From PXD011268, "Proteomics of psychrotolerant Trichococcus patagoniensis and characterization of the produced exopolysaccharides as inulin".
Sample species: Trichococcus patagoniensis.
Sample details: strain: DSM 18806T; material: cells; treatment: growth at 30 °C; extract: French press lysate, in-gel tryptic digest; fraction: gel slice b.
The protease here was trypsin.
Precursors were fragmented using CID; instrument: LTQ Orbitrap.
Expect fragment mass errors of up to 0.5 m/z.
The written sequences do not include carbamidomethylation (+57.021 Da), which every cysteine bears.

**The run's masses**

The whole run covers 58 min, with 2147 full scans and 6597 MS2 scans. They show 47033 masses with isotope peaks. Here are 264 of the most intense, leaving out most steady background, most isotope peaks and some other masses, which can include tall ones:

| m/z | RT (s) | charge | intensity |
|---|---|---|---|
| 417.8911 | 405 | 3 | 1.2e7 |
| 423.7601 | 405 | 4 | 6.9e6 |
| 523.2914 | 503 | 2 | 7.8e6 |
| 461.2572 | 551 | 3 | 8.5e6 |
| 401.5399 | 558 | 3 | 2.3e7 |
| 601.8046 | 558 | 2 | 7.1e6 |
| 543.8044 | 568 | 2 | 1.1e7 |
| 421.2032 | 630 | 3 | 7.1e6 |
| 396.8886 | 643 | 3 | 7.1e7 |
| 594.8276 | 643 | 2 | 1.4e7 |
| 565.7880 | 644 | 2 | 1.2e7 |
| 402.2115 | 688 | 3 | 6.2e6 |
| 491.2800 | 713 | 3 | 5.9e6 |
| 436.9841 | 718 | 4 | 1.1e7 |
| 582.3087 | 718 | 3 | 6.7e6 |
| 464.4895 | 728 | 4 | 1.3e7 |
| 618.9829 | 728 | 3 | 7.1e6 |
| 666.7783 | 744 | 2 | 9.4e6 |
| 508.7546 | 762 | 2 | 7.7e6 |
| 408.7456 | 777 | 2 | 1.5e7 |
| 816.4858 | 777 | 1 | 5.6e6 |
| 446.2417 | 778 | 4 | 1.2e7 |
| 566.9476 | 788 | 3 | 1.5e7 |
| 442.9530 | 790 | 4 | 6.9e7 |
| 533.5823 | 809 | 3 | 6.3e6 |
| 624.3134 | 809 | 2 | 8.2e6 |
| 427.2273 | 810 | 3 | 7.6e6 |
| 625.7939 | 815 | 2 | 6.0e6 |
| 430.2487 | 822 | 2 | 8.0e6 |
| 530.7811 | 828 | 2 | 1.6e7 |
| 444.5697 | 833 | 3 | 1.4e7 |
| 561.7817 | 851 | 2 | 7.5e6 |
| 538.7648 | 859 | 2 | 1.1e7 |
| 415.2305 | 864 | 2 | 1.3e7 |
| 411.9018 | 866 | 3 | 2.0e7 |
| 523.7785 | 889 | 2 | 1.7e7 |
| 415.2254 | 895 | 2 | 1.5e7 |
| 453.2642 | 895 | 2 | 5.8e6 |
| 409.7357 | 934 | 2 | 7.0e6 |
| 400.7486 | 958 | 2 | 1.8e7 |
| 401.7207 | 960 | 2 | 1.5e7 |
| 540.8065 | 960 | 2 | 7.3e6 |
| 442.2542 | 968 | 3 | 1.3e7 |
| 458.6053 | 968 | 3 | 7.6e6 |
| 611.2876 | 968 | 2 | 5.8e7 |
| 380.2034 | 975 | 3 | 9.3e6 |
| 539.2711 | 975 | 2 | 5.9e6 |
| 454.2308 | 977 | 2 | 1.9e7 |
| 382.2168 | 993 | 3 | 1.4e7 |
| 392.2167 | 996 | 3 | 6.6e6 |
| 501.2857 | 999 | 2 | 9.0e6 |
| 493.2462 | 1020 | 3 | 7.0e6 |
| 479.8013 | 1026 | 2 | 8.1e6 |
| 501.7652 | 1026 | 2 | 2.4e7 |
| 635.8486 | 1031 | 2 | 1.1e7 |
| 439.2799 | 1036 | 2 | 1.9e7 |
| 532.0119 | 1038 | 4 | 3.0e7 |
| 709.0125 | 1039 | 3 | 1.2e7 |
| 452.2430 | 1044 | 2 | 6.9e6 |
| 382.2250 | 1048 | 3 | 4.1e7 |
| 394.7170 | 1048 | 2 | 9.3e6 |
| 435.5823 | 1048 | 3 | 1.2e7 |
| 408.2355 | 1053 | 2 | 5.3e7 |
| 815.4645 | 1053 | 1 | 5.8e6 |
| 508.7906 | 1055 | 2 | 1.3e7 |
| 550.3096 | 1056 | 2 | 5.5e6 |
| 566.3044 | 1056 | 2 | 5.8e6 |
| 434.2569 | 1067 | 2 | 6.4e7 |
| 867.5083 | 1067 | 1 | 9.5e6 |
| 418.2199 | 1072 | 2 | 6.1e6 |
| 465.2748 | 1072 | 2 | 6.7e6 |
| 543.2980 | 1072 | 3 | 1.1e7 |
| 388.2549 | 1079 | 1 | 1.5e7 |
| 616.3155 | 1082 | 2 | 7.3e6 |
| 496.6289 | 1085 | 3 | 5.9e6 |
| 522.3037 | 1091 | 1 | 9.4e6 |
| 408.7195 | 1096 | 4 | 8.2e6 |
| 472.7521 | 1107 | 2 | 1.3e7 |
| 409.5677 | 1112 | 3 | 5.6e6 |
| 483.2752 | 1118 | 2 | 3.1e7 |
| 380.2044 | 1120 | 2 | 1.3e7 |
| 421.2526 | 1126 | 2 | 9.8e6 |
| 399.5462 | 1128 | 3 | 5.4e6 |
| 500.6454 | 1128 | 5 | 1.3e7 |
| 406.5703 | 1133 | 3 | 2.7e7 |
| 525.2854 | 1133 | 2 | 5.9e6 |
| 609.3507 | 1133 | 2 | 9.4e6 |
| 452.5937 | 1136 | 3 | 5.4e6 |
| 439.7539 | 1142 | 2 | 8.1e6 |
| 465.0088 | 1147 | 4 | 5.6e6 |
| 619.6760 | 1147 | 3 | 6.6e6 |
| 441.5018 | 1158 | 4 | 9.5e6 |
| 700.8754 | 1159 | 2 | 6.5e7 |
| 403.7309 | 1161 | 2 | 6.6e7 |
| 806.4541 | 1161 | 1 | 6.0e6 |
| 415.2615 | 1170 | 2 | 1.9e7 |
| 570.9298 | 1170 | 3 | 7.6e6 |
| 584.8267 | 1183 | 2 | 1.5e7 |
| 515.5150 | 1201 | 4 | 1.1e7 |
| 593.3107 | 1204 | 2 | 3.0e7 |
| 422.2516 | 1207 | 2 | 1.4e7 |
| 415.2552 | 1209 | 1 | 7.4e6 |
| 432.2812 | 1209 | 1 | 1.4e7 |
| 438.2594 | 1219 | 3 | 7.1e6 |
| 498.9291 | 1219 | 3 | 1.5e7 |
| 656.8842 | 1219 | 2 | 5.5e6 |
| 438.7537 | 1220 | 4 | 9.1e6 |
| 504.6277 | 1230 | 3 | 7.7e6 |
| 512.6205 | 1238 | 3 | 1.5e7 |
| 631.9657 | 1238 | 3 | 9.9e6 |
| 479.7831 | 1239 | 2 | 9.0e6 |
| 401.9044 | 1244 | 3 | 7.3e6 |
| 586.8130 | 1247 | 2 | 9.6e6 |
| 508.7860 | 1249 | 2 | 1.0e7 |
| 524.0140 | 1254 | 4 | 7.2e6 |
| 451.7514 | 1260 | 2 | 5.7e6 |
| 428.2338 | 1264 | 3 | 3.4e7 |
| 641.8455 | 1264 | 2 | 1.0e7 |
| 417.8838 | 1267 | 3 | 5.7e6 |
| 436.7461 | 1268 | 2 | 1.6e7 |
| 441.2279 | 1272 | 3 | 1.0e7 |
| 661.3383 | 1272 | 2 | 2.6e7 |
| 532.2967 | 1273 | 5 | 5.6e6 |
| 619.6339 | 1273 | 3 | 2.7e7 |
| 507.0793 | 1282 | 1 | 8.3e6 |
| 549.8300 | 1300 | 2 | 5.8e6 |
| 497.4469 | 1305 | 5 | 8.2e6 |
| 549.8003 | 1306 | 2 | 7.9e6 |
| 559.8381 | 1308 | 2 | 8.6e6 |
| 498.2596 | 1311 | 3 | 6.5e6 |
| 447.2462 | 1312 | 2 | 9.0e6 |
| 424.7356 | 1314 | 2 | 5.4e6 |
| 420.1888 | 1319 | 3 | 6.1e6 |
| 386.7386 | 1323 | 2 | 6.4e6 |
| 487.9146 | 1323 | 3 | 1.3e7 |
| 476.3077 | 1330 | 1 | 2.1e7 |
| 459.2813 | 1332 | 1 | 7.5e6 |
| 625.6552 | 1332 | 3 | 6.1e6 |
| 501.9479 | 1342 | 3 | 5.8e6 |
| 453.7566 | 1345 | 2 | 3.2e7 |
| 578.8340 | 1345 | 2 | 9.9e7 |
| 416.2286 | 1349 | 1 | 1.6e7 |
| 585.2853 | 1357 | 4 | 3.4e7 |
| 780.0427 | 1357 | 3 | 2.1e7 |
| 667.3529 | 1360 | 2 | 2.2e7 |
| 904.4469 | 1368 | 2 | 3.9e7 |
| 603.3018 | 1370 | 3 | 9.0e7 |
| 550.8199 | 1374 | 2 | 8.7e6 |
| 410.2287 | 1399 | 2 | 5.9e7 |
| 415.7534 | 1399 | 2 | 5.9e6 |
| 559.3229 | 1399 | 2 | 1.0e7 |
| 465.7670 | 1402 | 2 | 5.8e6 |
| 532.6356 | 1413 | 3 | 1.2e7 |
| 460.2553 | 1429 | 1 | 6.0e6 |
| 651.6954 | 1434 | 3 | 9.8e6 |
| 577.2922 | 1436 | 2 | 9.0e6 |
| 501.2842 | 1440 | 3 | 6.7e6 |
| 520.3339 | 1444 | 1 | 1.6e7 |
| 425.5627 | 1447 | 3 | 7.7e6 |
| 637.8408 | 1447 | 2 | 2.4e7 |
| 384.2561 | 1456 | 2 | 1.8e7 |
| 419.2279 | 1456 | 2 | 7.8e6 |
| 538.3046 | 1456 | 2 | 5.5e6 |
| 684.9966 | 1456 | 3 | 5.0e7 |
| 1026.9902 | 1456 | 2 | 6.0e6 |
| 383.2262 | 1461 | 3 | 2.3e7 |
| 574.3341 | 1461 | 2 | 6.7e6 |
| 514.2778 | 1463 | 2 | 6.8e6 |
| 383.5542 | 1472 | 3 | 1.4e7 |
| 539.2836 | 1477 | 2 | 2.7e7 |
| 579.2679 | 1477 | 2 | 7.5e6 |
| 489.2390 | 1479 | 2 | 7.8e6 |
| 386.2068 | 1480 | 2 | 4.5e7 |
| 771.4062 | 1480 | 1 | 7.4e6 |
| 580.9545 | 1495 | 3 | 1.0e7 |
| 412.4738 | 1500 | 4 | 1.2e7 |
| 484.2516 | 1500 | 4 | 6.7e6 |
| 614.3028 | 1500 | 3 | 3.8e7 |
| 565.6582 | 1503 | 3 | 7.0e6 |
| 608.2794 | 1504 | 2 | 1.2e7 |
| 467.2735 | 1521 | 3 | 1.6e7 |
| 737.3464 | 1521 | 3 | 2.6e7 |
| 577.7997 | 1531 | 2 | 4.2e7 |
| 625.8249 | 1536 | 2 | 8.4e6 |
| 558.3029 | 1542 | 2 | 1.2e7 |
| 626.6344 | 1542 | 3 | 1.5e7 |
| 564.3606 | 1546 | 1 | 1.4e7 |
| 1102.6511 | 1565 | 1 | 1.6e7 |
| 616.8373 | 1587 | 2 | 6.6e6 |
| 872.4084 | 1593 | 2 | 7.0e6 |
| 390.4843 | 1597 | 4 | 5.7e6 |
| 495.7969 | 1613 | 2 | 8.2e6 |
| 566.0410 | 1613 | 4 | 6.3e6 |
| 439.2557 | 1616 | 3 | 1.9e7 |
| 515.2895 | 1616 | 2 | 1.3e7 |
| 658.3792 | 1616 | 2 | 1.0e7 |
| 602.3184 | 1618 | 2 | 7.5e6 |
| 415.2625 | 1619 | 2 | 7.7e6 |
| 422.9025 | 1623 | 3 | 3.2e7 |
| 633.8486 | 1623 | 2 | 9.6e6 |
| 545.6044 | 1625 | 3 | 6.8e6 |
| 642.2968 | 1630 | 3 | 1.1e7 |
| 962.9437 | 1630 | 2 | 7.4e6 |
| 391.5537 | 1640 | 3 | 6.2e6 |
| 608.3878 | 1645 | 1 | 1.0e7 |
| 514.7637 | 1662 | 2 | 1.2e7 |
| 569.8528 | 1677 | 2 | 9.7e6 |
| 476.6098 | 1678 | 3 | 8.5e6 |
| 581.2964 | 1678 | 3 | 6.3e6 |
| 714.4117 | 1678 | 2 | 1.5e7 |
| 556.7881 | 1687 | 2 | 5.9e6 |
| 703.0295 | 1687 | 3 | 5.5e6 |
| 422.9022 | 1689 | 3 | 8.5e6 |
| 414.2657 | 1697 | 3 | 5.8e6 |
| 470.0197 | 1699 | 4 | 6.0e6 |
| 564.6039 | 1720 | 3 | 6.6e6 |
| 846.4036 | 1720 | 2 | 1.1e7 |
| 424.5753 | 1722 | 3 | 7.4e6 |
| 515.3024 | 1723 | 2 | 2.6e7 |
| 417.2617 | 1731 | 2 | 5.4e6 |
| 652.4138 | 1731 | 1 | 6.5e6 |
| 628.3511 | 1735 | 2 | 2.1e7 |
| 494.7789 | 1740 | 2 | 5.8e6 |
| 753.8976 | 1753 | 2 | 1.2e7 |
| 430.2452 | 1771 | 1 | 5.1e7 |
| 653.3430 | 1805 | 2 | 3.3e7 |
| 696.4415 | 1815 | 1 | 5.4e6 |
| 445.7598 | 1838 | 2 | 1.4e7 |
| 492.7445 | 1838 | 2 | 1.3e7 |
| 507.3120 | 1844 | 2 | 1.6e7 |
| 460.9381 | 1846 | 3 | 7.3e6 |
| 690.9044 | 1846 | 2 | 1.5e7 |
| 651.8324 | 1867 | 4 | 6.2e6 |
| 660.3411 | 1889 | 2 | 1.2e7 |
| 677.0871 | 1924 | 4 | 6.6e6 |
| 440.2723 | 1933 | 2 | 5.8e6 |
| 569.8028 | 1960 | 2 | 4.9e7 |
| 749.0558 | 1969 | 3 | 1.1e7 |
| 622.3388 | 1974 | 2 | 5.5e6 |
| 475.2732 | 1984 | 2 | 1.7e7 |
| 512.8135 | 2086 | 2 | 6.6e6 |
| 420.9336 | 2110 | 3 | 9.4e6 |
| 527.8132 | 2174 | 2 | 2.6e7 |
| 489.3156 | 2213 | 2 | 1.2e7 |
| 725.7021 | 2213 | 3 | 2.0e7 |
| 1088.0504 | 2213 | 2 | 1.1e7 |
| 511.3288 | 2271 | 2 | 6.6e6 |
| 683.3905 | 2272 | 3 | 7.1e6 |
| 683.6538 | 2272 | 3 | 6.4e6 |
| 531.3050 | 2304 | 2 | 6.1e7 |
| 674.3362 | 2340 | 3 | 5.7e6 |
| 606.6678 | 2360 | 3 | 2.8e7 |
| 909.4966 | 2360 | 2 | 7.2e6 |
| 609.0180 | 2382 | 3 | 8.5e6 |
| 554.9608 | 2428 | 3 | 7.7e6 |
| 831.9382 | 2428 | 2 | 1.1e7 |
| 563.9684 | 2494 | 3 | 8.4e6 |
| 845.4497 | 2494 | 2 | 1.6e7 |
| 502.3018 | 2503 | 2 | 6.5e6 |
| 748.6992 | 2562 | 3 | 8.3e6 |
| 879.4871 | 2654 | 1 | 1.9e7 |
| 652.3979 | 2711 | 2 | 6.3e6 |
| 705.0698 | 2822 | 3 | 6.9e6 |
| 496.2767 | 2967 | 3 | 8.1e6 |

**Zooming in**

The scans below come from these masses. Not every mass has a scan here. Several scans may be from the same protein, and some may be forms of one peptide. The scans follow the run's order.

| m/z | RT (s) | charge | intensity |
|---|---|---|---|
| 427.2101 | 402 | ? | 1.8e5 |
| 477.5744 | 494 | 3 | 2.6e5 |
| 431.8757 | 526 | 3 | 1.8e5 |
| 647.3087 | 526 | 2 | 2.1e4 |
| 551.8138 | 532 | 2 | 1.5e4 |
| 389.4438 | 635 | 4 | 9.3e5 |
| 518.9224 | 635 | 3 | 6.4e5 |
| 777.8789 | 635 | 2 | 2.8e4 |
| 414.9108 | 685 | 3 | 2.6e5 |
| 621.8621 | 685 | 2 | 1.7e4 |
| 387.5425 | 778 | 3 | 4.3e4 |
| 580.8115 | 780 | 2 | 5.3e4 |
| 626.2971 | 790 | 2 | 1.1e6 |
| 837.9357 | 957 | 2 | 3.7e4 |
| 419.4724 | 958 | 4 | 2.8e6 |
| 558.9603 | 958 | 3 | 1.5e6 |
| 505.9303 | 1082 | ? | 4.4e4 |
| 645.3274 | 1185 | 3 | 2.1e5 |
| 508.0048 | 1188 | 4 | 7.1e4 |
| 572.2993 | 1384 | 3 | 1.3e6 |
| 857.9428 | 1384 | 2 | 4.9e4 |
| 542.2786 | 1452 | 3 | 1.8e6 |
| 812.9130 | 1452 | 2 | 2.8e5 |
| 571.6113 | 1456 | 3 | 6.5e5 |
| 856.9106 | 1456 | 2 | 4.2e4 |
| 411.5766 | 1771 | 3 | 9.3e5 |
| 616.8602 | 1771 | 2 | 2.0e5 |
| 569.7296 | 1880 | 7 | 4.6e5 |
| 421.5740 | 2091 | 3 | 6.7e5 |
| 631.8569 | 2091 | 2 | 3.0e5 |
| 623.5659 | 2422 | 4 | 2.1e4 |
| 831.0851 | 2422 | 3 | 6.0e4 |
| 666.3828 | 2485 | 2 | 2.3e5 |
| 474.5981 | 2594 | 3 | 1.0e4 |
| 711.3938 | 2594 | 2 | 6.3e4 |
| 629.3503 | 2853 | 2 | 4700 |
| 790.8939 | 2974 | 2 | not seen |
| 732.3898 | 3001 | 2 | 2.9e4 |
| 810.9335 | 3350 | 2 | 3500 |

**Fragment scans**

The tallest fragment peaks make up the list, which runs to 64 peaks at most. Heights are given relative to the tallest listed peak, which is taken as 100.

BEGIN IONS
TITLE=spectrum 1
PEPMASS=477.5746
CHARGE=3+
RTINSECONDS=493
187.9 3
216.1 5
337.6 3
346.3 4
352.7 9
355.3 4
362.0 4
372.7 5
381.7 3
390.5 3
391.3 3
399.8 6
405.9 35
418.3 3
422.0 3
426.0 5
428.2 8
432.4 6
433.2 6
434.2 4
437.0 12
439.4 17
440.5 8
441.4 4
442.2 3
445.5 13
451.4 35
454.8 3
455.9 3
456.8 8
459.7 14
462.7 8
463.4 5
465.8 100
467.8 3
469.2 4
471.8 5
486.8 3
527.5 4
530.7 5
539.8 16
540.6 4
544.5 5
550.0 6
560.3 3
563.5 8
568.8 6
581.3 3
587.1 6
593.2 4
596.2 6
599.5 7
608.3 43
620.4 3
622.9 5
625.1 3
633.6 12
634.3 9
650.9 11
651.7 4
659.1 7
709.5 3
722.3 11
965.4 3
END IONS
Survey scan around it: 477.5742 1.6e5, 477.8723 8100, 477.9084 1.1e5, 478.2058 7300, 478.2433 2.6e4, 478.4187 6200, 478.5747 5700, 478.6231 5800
Candidate: NTHIDKATGNTMK
Confidence in the match: 99%
Protein: Flotillin (C8U37_10422, A0A2T5INH4)
Fragment annotation: 352.7 -> b3, 390.5 -> b7^2, 405.9 -> y11^3, 439.4 -> y12^3, 465.8 -> b4, 539.8 -> y10^2, 550.0 -> y5, 608.3 -> y11^2, 633.6 -> b12-H2O^2, 650.9 -> y6, 722.3 -> y7

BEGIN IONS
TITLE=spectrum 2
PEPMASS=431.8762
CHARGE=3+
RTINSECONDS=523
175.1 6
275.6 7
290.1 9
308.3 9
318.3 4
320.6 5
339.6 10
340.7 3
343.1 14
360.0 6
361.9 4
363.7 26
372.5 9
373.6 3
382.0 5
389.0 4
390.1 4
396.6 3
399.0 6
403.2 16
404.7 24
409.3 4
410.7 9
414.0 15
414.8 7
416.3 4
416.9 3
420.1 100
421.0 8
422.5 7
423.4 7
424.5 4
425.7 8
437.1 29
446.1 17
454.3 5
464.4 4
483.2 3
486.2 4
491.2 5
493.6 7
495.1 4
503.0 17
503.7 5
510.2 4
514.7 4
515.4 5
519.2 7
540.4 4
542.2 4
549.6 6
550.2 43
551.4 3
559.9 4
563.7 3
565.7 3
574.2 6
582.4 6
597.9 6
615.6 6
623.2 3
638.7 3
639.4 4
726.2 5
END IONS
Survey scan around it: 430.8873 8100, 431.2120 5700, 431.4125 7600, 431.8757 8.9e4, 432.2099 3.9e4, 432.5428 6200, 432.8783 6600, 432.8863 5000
Candidate: KQEETQM[Oxidation]LDR
Confidence in the match: 99%
Protein: Uncharacterized protein YacL (C8U37_11172, A0A2T5IJJ4)
Fragment annotation: 175.1 -> y1, 290.1 -> y2, 339.6 -> y5^2, 363.7 -> b6-H2O^2, 372.5 -> b6^2, 403.2 -> y3, 437.1 -> b7-H2O^2, 503.0 -> b8^2, 550.2 -> y4, 551.4 -> y4 isotope

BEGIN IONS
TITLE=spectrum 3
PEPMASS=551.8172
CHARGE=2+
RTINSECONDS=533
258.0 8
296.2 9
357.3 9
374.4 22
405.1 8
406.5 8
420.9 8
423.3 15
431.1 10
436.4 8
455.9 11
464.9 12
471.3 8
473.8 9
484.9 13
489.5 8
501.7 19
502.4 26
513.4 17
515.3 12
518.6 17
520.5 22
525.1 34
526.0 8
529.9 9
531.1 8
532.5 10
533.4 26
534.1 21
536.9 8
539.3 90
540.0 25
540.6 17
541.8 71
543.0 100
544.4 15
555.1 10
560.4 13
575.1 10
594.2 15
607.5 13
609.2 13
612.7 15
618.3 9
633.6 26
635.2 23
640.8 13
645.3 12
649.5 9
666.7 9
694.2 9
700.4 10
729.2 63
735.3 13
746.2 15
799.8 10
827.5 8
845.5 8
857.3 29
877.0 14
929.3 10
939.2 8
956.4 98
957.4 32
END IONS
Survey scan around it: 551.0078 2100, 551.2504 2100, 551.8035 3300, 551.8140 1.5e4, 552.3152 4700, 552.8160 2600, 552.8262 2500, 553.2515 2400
Candidate: VGTVTRDQVK
Confidence in the match: 99%
Protein: Large ribosomal subunit protein uL11 (rplK, A0A2T5IJA7)
Fragment annotation: 258.0 -> b3, 423.3 -> y7^2, 471.3 -> y4-H2O, 473.8 -> y8^2, 502.4 -> y9^2, 543.0 -> precursor-H2O^2, 645.3 -> y5, 729.2 -> b7, 746.2 -> y6, 845.5 -> y7, 857.3 -> b8, 939.2 -> b9-NH3, 956.4 -> b9, 957.4 -> b9 isotope

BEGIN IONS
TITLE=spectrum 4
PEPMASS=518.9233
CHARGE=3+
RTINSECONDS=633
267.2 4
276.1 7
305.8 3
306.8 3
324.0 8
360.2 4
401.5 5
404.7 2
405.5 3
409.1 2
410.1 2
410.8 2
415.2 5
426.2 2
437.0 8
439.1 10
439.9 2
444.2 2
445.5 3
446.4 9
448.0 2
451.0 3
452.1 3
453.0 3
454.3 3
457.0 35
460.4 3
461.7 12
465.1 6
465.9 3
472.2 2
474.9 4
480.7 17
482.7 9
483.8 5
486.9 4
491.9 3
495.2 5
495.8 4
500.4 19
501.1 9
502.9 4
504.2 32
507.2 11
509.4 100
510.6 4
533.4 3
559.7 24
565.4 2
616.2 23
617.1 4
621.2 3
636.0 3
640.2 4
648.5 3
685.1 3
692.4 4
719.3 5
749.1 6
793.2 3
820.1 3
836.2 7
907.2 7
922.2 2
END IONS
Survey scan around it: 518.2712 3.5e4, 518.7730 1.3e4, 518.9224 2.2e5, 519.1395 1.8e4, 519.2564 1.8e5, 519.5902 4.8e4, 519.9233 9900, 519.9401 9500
Candidate: DAHIAQAEADKETR
Confidence in the match: 99%
Protein: Flotillin (C8U37_10422, A0A2T5INH4)
Fragment annotation: 276.1 -> y2, 324.0 -> b3, 437.0 -> b4, 457.0 -> y12^3, 480.7 -> y13^3, 559.7 -> y10^2, 616.2 -> y11^2, 719.3 -> y6, 836.2 -> b8, 907.2 -> b9

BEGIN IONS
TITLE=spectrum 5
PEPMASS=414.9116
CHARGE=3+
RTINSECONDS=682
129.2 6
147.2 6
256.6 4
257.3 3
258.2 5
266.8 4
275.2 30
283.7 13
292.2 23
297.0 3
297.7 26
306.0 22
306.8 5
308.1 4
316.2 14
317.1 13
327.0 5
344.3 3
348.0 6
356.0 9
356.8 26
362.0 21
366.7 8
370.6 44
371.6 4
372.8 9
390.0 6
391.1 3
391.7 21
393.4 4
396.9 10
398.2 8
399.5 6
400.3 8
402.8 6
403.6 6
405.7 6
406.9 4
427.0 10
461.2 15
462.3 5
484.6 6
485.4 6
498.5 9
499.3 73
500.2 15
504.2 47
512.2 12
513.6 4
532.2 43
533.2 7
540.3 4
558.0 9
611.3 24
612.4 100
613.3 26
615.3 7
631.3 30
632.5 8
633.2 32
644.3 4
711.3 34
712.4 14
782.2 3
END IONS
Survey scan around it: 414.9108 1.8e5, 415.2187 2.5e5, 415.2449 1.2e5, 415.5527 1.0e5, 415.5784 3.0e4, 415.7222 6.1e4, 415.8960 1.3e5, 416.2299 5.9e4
Candidate: RADGVIVAADKK
Confidence in the match: 99%
Protein: PTS system D-fructose-specific IIA component (F1P-forming) (Frc family) /PTS system D-fructose-specific IIB component (F1P-forming) (Frc family) /PTS system D-fructose-specific IIC component (F1P-f... (C8U37_1321, A0A2T5I8B6)
Fragment annotation: 147.2 -> y1, 258.2 -> y2-NH3, 275.2 -> y2, 297.7 -> b6-H2O^2, 316.2 -> y6^2, 356.0 -> b7^2, 372.8 -> y7^2, 391.7 -> b8^2, 461.2 -> y4, 462.3 -> y4 isotope, 499.3 -> b5, 500.2 -> b5 isotope, 532.2 -> y5, 533.2 -> y5 isotope, 612.4 -> b6, 613.3 -> b6 isotope, 631.3 -> y6, 632.5 -> y6 isotope, 711.3 -> b7, 712.4 -> b7 isotope

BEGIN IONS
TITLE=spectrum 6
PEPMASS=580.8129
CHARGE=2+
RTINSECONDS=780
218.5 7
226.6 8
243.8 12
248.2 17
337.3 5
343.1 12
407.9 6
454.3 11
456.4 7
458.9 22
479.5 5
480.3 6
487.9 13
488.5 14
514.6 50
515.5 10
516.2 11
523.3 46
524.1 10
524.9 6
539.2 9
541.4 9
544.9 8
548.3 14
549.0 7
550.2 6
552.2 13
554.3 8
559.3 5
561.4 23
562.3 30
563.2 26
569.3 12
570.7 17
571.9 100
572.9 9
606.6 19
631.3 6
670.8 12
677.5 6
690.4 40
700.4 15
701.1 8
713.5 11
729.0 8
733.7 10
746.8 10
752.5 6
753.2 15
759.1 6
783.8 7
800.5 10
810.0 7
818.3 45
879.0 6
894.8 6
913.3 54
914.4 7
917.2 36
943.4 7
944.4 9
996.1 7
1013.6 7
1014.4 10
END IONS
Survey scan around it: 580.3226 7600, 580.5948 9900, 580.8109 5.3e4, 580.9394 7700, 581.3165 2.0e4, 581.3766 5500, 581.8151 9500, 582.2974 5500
Candidate: DQVKEIAETK
Confidence in the match: 99%
Protein: Large ribosomal subunit protein uL11 (rplK, A0A2T5IJA7)
Fragment annotation: 243.8 -> b2, 248.2 -> y2, 343.1 -> b3, 454.3 -> b4-NH3, 523.3 -> y9^2, 561.4 -> y5, 571.9 -> precursor-H2O^2, 690.4 -> y6, 713.5 -> b6, 818.3 -> y7, 913.3 -> b8, 914.4 -> b8 isotope, 917.2 -> y8, 1014.4 -> b9

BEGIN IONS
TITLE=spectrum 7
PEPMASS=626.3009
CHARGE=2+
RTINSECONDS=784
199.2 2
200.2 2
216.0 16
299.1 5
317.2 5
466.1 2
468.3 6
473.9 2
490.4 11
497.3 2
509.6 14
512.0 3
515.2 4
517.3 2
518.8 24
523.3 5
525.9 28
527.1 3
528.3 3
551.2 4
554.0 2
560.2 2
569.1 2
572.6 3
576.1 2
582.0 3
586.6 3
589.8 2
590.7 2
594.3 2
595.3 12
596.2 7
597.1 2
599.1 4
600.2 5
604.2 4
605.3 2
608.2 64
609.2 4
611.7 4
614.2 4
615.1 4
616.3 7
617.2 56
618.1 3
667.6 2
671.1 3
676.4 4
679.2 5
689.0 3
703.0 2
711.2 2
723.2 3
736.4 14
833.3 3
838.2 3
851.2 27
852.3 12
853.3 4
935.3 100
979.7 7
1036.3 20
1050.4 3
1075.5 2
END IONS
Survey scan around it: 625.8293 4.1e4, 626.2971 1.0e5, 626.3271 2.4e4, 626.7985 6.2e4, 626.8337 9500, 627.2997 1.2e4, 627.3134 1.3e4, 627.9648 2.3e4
Candidate: NTTPDSITM[Oxidation]QK
Confidence in the match: 99%
Protein: UDP-N-acetylmuramyl-tripeptide synthetase (murE, A0A2T5IMI4)
Fragment annotation: 199.2 -> b2-NH3, 216.0 -> b2, 299.1 -> b3-H2O, 317.2 -> b3, 518.8 -> y9^2, 523.3 -> y4, 599.1 -> b6-NH3, 616.3 -> b6, 617.2 -> precursor-H2O^2, 723.2 -> y6, 935.3 -> y8, 1036.3 -> y9

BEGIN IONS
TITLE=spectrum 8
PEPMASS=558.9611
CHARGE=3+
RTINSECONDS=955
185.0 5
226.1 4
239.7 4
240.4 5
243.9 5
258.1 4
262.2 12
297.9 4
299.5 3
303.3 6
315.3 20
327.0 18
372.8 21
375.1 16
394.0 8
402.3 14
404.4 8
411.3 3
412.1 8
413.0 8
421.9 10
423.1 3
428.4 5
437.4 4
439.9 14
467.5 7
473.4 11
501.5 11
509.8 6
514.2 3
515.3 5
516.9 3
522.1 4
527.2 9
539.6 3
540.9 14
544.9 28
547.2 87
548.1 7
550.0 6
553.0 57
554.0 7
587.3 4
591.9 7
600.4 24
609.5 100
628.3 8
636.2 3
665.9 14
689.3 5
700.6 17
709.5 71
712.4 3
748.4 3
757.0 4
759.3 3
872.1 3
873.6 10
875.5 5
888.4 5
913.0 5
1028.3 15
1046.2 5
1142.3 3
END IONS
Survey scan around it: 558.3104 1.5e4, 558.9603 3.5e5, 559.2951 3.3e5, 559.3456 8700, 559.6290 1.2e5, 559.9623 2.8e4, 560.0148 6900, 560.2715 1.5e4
Candidate: EQSIESKEDNLVKR
Confidence in the match: 99%
Protein: Ribonuclease Y (rny, A0A2T5ILG4)
Fragment annotation: 258.1 -> b2, 303.3 -> y2, 315.3 -> y5^2, 327.0 -> b3-H2O, 372.8 -> y6^2, 402.3 -> y3, 437.4 -> y7^2, 473.4 -> y12^3, 501.5 -> y8^2, 544.9 -> y9^2, 553.0 -> precursor-H2O^3, 587.3 -> b5, 600.4 -> y10-H2O^2, 609.5 -> y10^2, 628.3 -> b11-H2O^2, 665.9 -> y11^2, 700.6 -> y12-H2O^2, 709.5 -> y12^2, 873.6 -> y7

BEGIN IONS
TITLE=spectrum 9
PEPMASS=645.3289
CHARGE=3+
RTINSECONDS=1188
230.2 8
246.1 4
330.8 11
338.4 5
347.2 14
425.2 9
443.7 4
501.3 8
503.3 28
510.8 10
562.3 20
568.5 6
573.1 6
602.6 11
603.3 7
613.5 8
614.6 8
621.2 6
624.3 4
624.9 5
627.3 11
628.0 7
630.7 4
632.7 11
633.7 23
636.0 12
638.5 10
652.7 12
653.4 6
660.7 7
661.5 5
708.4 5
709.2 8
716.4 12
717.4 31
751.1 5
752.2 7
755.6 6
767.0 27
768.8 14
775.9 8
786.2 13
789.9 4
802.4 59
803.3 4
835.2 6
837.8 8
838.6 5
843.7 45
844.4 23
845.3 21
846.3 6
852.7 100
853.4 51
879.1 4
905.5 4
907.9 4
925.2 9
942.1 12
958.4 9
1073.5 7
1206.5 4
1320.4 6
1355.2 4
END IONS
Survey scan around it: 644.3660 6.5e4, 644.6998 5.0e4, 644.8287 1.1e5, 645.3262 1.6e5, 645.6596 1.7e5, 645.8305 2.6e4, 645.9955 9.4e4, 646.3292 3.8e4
Candidate: TKTAVLNADDETIHSYR
Confidence in the match: 99%
Protein: UDP-N-acetylmuramyl-tripeptide synthetase (murE, A0A2T5IMI4)
Fragment annotation: 230.2 -> b2, 425.2 -> y3, 501.3 -> b5, 510.8 -> y8^2, 562.3 -> y4, 568.5 -> y9^2, 660.7 -> y11^2, 708.4 -> y12-H2O^2, 717.4 -> y12^2, 755.6 -> b14^2, 767.0 -> y13^2, 789.9 -> b15-H2O^2, 802.4 -> y14^2, 852.7 -> y15^2, 905.5 -> y7, 1206.5 -> y10, 1320.4 -> y11

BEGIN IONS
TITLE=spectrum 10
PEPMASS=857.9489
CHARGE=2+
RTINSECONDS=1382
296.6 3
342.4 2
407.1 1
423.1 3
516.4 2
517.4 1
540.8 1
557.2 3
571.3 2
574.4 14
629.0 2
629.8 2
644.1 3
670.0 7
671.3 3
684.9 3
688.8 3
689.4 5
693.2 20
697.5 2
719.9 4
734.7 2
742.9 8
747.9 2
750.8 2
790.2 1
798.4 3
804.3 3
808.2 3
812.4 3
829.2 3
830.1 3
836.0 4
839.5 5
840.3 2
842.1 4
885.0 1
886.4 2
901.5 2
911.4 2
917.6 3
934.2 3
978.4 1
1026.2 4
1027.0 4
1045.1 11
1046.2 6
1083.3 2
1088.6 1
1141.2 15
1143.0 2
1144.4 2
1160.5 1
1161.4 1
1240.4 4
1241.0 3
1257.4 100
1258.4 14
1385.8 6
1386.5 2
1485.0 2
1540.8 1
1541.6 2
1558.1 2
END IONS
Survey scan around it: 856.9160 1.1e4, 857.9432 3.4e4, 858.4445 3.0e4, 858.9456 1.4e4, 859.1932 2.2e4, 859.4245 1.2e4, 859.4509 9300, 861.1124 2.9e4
Candidate: VMVKPDQLDDSQAIR
Confidence in the match: 99%
Protein: Ribonuclease Y (rny, A0A2T5ILG4)
Fragment annotation: 557.2 -> y5-NH3, 574.4 -> y5, 689.4 -> y6, 693.2 -> y12^2, 742.9 -> y13^2, 798.4 -> b7, 804.3 -> y7, 911.4 -> b8, 917.6 -> y8, 1141.2 -> b10, 1257.4 -> y11, 1258.4 -> y11 isotope, 1385.8 -> y12, 1540.8 -> b14

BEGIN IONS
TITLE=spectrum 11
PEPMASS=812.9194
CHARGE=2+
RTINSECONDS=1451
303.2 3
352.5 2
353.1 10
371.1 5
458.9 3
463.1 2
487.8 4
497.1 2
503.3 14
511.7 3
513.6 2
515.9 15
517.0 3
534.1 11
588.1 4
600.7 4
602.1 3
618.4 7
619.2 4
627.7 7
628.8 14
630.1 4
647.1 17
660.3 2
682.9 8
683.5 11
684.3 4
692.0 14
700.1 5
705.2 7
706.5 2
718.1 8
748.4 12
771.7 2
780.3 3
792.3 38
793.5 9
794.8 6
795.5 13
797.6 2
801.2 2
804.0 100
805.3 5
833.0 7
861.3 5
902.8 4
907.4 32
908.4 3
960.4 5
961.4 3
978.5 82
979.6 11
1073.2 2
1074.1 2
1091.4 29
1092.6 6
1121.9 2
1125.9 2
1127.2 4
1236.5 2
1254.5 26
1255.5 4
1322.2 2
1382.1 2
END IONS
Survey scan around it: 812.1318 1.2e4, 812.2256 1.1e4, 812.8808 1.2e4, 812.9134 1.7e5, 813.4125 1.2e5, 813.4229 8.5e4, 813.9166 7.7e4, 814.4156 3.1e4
Candidate: ELQYIADSSDSLKR
Confidence in the match: 99%
Protein: Uncharacterized protein YacL (C8U37_11172, A0A2T5IJJ4)
Fragment annotation: 303.2 -> y2, 353.1 -> b3-H2O, 371.1 -> b3, 503.3 -> y4, 515.9 -> b4-H2O, 534.1 -> b4, 618.4 -> y5, 627.7 -> y11^2, 630.1 -> b5-NH3, 647.1 -> b5, 682.9 -> y12-H2O^2, 692.0 -> y12^2, 705.2 -> y6, 718.1 -> b6, 748.4 -> y13^2, 792.3 -> y7, 793.5 -> y7 isotope, 804.0 -> precursor-H2O^2, 805.3 -> a7, 907.4 -> y8, 908.4 -> y8 isotope, 960.4 -> y9-H2O, 978.5 -> y9, 979.6 -> y9 isotope, 1091.4 -> y10, 1092.6 -> y10 isotope, 1236.5 -> y11-H2O, 1254.5 -> y11, 1255.5 -> y11 isotope

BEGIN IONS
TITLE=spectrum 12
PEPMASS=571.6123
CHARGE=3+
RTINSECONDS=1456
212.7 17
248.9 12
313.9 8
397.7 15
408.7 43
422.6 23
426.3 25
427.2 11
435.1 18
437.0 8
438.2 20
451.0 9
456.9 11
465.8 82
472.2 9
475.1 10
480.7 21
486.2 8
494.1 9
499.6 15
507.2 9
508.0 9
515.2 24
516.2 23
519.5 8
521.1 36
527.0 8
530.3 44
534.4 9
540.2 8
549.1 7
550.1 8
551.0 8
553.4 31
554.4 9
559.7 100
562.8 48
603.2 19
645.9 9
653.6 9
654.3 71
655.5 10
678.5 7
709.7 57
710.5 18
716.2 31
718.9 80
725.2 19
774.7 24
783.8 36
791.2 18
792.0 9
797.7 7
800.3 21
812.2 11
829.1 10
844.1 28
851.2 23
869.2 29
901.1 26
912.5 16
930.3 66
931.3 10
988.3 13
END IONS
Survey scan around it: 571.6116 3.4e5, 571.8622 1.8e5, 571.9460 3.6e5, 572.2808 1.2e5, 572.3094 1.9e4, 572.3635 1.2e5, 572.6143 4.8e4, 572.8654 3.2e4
Candidate: LYKEYFGSASEYQK
Confidence in the match: 99%
Protein: GMP reductase (guaC, A0A2T5IK28)
Fragment annotation: 248.9 -> a2, 422.6 -> b6^2, 435.1 -> y8^2, 438.2 -> y3, 451.0 -> b7^2, 521.1 -> b9-H2O^2, 530.3 -> b9^2, 549.1 -> y4-H2O, 550.1 -> y4-NH3, 654.3 -> y5, 655.5 -> y5 isotope, 718.9 -> y12^2, 725.2 -> y6, 783.8 -> b13^2, 800.3 -> y13^2, 812.2 -> y7, 844.1 -> b6, 869.2 -> y8, 901.1 -> b7, 988.3 -> b8

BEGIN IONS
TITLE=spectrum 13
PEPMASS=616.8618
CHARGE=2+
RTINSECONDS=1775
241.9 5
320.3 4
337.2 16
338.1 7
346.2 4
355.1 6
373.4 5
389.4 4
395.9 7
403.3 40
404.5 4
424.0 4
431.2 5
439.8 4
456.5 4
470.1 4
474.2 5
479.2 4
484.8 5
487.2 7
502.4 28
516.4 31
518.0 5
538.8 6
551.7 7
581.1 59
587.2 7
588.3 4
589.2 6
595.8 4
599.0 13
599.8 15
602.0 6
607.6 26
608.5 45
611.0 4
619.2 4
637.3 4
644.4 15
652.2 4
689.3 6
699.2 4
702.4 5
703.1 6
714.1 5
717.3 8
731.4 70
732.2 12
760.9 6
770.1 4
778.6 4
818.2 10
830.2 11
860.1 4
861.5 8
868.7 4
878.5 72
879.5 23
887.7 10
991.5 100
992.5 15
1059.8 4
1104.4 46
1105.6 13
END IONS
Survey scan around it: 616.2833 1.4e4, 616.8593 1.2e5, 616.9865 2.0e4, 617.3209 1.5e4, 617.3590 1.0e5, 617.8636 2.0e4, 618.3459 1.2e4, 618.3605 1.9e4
Candidate: KLLFSQLGNGR
Confidence in the match: 99%
Protein: UDP-N-acetylmuramyl-tripeptide synthetase (murE, A0A2T5IMI4)
Fragment annotation: 337.2 -> b3-H2O, 346.2 -> y3, 403.3 -> y4, 439.8 -> y8^2, 502.4 -> b4, 516.4 -> y5, 607.6 -> precursor-H2O^2, 644.4 -> y6, 731.4 -> y7, 732.2 -> y7 isotope, 861.5 -> y8-NH3, 878.5 -> y8, 879.5 -> y8 isotope, 887.7 -> b8, 991.5 -> y9, 992.5 -> y9 isotope, 1104.4 -> y10, 1105.6 -> y10 isotope

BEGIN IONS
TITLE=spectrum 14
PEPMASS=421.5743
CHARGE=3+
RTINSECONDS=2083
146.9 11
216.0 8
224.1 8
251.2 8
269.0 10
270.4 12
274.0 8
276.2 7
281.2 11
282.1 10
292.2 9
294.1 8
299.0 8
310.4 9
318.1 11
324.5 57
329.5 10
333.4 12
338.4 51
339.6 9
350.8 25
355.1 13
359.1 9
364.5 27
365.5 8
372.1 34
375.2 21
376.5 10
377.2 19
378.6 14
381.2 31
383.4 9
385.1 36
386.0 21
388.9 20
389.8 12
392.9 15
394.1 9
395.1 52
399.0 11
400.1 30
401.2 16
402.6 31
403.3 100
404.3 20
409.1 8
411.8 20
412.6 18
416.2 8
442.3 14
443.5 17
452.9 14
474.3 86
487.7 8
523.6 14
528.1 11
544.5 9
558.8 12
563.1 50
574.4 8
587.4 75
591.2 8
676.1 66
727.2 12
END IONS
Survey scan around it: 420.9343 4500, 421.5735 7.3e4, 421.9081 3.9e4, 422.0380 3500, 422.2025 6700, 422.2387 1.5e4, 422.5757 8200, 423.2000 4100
Candidate: M[Oxidation]KATDLIDVLK
Confidence in the match: 99%
Protein: UDP-N-acetylmuramyl-tripeptide synthetase (murE, A0A2T5IMI4)
Fragment annotation: 146.9 -> y1, 276.2 -> b2, 294.1 -> y5^2, 338.4 -> b6^2, 350.8 -> y6^2, 359.1 -> y3, 395.1 -> b7^2, 452.9 -> b8^2, 474.3 -> y4, 558.8 -> b10^2 or y10^2, 563.1 -> b5, 587.4 -> y5

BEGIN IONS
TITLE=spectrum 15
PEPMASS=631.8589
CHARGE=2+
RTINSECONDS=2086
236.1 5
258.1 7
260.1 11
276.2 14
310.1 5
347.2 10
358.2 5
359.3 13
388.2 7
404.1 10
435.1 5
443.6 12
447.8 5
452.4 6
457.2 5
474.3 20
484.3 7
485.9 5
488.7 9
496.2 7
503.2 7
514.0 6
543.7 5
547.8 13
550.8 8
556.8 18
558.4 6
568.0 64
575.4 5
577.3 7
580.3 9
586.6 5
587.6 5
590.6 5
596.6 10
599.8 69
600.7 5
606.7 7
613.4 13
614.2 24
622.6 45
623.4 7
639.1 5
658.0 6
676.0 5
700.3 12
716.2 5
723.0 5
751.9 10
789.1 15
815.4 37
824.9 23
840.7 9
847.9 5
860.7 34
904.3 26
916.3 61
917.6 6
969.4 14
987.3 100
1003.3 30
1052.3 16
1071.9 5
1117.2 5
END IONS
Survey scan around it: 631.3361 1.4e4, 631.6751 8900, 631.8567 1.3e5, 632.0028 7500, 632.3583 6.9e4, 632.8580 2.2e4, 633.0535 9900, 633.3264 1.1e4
The same neutral mass as scan 14, at another charge and at about the same time. Recurring here: that scan's b2, y3 and y4.
Candidate: M[Oxidation]KATDLIDVLK
Confidence in the match: 99%
Protein: UDP-N-acetylmuramyl-tripeptide synthetase (murE, A0A2T5IMI4)
Fragment annotation: 258.1 -> b2-H2O, 260.1 -> y2, 276.2 -> b2, 347.2 -> b3, 359.3 -> y3, 457.2 -> y4-NH3, 474.3 -> y4, 558.4 -> y10^2, 622.6 -> precursor-H2O^2, 676.0 -> b6, 700.3 -> y6, 789.1 -> b7, 815.4 -> y7, 904.3 -> b8, 916.3 -> y8, 969.4 -> y9-H2O, 987.3 -> y9, 1003.3 -> b9

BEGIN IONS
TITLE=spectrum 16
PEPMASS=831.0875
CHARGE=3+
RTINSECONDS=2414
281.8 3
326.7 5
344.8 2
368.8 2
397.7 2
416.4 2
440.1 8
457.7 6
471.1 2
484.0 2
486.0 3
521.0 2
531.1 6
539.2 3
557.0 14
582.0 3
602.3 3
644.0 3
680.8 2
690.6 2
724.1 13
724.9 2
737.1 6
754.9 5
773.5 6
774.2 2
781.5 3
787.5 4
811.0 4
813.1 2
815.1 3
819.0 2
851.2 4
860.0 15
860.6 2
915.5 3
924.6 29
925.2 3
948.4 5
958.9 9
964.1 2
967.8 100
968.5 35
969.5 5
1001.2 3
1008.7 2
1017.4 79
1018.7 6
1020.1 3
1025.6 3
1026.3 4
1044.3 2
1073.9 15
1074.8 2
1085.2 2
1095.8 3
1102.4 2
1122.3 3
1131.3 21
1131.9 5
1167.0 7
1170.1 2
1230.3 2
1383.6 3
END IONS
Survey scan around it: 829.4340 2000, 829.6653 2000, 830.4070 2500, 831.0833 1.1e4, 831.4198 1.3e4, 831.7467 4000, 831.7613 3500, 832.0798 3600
Candidate: SAADLVSEATVSVVTLPNDDM[Oxidation]KGR
Confidence in the match: 99%
Protein: Ribonuclease Y (rny, A0A2T5ILG4)
Fragment annotation: 440.1 -> b5-H2O, 531.1 -> y9^2, 539.2 -> b6-H2O, 557.0 -> b6 or b12-H2O^2, 724.1 -> y13^2, 737.1 -> y6, 851.2 -> y7, 860.0 -> y16^2, 924.6 -> y17^2, 948.4 -> y8, 958.9 -> y18-H2O^2, 967.8 -> y18^2, 1017.4 -> y19^2, 1073.9 -> y20^2, 1131.3 -> b12 or y21^2, 1167.0 -> y22^2

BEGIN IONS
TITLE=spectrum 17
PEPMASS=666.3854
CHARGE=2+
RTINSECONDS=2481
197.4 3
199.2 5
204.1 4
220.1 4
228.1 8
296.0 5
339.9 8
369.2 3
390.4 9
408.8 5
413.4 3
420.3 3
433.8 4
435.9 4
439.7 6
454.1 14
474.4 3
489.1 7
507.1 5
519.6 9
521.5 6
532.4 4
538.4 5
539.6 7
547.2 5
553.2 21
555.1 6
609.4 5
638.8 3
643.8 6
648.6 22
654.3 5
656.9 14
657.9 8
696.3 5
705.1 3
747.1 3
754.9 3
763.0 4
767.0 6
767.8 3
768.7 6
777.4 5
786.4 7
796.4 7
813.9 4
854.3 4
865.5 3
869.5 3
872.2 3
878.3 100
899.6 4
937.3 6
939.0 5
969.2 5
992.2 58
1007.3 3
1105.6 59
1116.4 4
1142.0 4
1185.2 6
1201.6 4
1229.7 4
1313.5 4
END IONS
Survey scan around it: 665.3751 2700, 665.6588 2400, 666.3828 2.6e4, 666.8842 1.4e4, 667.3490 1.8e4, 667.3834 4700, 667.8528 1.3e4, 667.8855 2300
Candidate: LLINPDFTASLK
Confidence in the match: 99%
Protein: PTS system D-fructose-specific IIA component (F1P-forming) (Frc family) /PTS system D-fructose-specific IIB component (F1P-forming) (Frc family) /PTS system D-fructose-specific IIC component (F1P-f... (C8U37_1321, A0A2T5I8B6)
Fragment annotation: 339.9 -> b3, 439.7 -> y8^2, 454.1 -> b4, 553.2 -> y10^2, 878.3 -> y8, 992.2 -> y9, 1105.6 -> y10

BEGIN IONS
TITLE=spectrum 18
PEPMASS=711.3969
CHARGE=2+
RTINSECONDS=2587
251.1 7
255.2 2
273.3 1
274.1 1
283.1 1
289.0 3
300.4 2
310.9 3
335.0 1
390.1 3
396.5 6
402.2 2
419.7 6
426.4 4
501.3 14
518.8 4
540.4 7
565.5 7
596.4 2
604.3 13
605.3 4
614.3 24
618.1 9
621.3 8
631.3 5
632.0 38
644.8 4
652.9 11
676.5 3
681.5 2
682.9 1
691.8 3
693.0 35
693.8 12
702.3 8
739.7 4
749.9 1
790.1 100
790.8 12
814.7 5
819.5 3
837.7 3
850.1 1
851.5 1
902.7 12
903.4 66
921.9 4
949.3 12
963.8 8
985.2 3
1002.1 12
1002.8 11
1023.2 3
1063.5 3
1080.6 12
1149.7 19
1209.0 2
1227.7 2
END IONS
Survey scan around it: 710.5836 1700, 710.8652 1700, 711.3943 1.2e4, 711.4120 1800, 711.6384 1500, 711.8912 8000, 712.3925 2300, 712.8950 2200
Candidate: GGGTFVIPVFQTAK
Confidence in the match: 90%
Protein: Flotillin (C8U37_10422, A0A2T5INH4)
Fragment annotation: 402.2 -> b5-H2O, 501.3 -> b6-H2O, 604.3 -> a7, 614.3 -> b7-H2O, 632.0 -> b7, 693.0 -> y6, 702.3 -> precursor-H2O^2, 790.1 -> y7, 903.4 -> y8, 1149.7 -> y10

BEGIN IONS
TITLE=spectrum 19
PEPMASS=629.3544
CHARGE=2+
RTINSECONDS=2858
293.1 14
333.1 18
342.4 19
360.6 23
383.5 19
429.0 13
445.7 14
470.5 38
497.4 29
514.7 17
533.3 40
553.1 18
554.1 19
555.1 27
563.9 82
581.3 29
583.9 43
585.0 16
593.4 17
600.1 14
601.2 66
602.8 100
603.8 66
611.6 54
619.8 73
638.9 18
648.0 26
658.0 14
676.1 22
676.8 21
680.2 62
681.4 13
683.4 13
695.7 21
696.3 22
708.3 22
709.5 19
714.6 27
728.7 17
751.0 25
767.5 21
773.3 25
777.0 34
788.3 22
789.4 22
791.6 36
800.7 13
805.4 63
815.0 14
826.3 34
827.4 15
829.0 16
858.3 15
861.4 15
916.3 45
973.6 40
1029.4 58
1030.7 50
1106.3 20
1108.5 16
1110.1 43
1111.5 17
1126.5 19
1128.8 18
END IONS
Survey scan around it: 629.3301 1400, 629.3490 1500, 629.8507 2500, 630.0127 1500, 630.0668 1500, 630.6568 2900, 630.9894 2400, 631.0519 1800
Candidate: MPLSDMLPIIK
Confidence in the match: 99%
Protein: Oxaloacetate decarboxylase alpha subunit (C8U37_103106, A0A2T5IPG9)
Fragment annotation: 342.4 -> b3, 470.5 -> y4, 563.9 -> y10^2, 714.6 -> y6

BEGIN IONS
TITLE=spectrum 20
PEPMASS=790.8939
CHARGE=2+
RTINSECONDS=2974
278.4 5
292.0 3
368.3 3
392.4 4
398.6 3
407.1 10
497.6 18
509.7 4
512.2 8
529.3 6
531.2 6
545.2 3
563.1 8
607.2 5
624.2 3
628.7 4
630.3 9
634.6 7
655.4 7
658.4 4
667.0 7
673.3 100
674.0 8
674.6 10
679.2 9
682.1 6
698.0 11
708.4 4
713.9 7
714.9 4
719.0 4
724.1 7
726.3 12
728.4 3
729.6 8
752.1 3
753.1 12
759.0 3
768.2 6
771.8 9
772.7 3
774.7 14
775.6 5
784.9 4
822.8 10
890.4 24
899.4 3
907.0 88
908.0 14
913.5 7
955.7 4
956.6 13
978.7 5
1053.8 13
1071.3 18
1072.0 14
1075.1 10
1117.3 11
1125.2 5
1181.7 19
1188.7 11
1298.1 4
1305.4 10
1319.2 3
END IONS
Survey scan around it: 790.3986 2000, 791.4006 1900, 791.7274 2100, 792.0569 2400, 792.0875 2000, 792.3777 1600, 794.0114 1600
Candidate: DMDFDGLIPALSTGK via the M+1 peak
Confidence in the match: 99%
Protein: Amino acid ABC transporter substrate-binding protein (PAAT family) (C8U37_11459, A0A2T5IHJ0)
Fragment annotation: 624.2 -> b5, 655.4 -> y7-H2O, 673.3 -> y7, 899.4 -> y9, 907.0 -> b8, 908.0 -> b8 isotope, 956.6 -> y10, 1071.3 -> y11

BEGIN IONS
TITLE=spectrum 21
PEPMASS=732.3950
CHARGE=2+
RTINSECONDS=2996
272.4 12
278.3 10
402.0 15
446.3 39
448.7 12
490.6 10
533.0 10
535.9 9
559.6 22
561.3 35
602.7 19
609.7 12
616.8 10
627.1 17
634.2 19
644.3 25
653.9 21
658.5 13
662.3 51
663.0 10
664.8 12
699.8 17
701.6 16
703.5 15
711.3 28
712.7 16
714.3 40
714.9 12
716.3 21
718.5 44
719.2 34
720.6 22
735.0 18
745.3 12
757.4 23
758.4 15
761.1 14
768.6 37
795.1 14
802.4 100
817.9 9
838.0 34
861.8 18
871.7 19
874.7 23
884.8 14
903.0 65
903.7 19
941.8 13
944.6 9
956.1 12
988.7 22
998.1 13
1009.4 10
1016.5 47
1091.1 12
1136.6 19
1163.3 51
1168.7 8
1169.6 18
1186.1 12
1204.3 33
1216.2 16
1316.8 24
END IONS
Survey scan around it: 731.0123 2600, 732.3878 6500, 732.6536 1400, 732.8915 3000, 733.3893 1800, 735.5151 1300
Candidate: DGGAFLTTVNDILK
Confidence in the match: 99%
Protein: Amino acid ABC transporter substrate-binding protein (PAAT family) (C8U37_11459, A0A2T5IHJ0)
Fragment annotation: 561.3 -> b6, 644.3 -> b7-H2O, 662.3 -> b7, 745.3 -> b8-H2O, 802.4 -> y7, 903.7 -> y8, 1016.5 -> y9, 1163.3 -> y10, 1204.3 -> b12

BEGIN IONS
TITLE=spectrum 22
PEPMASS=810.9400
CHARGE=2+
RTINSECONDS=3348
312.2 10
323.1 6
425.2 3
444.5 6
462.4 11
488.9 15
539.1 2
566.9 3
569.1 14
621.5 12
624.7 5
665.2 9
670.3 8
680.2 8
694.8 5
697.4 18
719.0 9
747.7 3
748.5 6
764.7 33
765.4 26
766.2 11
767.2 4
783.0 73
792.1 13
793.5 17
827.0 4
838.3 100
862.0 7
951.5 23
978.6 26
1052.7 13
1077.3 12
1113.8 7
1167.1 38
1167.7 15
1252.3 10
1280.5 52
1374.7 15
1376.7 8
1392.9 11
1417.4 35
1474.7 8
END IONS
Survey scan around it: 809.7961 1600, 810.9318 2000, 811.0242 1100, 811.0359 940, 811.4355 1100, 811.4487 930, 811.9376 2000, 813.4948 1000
Candidate: NLLIDTLPDFFQGK
Confidence in the match: 99%
Protein: Methionyl-tRNA formyltransferase (fmt, A0A2T5IRG2)
Fragment annotation: 323.1 -> b3-H2O, 569.1 -> b5, 670.3 -> b6, 697.4 -> y12^2, 765.4 -> b7-H2O, 766.2 -> b7-H2O isotope, 838.3 -> y7, 951.5 -> y8, 978.6 -> b9-NH3, 1052.7 -> y9, 1167.7 -> y10, 1280.5 -> y11, 1376.7 -> y12-NH3, 1417.4 -> b12, 1474.7 -> b13

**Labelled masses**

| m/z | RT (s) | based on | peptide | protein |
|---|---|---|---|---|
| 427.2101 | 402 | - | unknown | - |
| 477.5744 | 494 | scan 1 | NTHIDKATGNTMK | Flotillin (A0A2T5INH4) |
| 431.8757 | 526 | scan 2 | KQEETQM[Oxidation]LDR | Uncharacterized protein YacL (A0A2T5IJJ4) |
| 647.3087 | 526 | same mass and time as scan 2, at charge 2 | KQEETQM[Oxidation]LDR | Uncharacterized protein YacL (A0A2T5IJJ4) |
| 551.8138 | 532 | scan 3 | VGTVTRDQVK | rplK |
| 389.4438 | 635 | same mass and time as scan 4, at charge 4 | DAHIAQAEADKETR | Flotillin (A0A2T5INH4) |
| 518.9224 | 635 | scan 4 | DAHIAQAEADKETR | Flotillin (A0A2T5INH4) |
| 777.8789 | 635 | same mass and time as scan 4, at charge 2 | DAHIAQAEADKETR | Flotillin (A0A2T5INH4) |
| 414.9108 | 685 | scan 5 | RADGVIVAADKK | PTS system D-fructose-specific IIA component (F1P-forming) (Frc family) /PTS system D-fructose-specific IIB component (F1P-forming) (Frc family) /PTS system D-fructose-specific IIC component (F1P-f... (A0A2T5I8B6) |
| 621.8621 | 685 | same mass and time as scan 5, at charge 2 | RADGVIVAADKK | PTS system D-fructose-specific IIA component (F1P-forming) (Frc family) /PTS system D-fructose-specific IIB component (F1P-forming) (Frc family) /PTS system D-fructose-specific IIC component (F1P-f... (A0A2T5I8B6) |
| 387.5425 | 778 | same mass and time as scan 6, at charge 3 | DQVKEIAETK | rplK |
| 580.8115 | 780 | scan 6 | DQVKEIAETK | rplK |
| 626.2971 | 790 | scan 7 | NTTPDSITM[Oxidation]QK | murE |
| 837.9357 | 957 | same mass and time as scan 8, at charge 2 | EQSIESKEDNLVKR | rny |
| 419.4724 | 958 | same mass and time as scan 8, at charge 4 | EQSIESKEDNLVKR | rny |
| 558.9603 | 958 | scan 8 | EQSIESKEDNLVKR | rny |
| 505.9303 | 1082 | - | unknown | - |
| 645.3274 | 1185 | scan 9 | TKTAVLNADDETIHSYR | murE |
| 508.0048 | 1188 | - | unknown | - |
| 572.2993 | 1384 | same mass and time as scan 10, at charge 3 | VMVKPDQLDDSQAIR | rny |
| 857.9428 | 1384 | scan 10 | VMVKPDQLDDSQAIR | rny |
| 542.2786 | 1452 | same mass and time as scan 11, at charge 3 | ELQYIADSSDSLKR | Uncharacterized protein YacL (A0A2T5IJJ4) |
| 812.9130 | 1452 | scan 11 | ELQYIADSSDSLKR | Uncharacterized protein YacL (A0A2T5IJJ4) |
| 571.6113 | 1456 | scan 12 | LYKEYFGSASEYQK | guaC |
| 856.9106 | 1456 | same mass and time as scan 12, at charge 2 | LYKEYFGSASEYQK | guaC |
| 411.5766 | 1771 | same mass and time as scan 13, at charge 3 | KLLFSQLGNGR | murE |
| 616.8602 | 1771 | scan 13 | KLLFSQLGNGR | murE |
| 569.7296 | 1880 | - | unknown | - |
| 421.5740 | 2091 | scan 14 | M[Oxidation]KATDLIDVLK | murE |
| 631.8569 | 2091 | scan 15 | M[Oxidation]KATDLIDVLK | murE |
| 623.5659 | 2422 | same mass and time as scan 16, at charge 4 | SAADLVSEATVSVVTLPNDDM[Oxidation]KGR | rny |
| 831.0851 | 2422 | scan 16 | SAADLVSEATVSVVTLPNDDM[Oxidation]KGR | rny |
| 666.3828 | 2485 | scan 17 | LLINPDFTASLK | PTS system D-fructose-specific IIA component (F1P-forming) (Frc family) /PTS system D-fructose-specific IIB component (F1P-forming) (Frc family) /PTS system D-fructose-specific IIC component (F1P-f... (A0A2T5I8B6) |
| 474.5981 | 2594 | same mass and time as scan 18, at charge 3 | GGGTFVIPVFQTAK | Flotillin (A0A2T5INH4) |
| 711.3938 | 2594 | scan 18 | GGGTFVIPVFQTAK | Flotillin (A0A2T5INH4) |
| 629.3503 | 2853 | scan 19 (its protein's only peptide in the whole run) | MPLSDMLPIIK | Oxaloacetate decarboxylase alpha subunit (A0A2T5IPG9) (rests on one peptide) |
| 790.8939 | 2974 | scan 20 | DMDFDGLIPALSTGK via the M+1 peak | Amino acid ABC transporter substrate-binding protein (PAAT family) (A0A2T5IHJ0) |
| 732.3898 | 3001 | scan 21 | DGGAFLTTVNDILK | Amino acid ABC transporter substrate-binding protein (PAAT family) (A0A2T5IHJ0) |
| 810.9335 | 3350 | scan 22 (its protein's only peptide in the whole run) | NLLIDTLPDFFQGK | fmt (rests on one peptide) |

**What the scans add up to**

- Scans 1, 4 and 18: 3 peptides of Flotillin (C8U37_10422, A0A2T5INH4). These scans cover residues 49-61, 65-78 and 213-226 of its 503 residues.
- Scans 2 and 11: 2 peptides of Uncharacterized protein YacL (C8U37_11172, A0A2T5IJJ4). These scans cover residues 146-155 and 199-212 of its 364 residues.
- Scans 3 and 6: 2 peptides of Large ribosomal subunit protein uL11 (rplK, A0A2T5IJA7). These scans cover residues 97-112 of its 141 residues.
- Scans 5 and 17: 2 peptides of PTS system D-fructose-specific IIA component (F1P-forming) (Frc family) /PTS system D-fructose-specific IIB component (F1P-forming) (Frc family) /PTS system D-fructose-specific IIC component (F1P-f... (C8U37_1321, A0A2T5I8B6). These scans cover residues 123-134 and 230-241 of its 633 residues.
- Scans 7, 9, 13, 14 and 15: 4 peptides of UDP-N-acetylmuramyl-tripeptide synthetase (murE, A0A2T5IMI4). These scans cover residues 1-11, 154-164, 223-233 and 238-254 of its 497 residues.
- Scans 8, 10 and 16: 3 peptides of Ribonuclease Y (rny, A0A2T5ILG4). These scans cover residues 108-121, 200-223 and 471-485 of its 519 residues.
- Scans 20 and 21: 2 peptides of Amino acid ABC transporter substrate-binding protein (PAAT family) (C8U37_11459, A0A2T5IHJ0). These scans cover residues 98-112 and 244-257 of its 282 residues.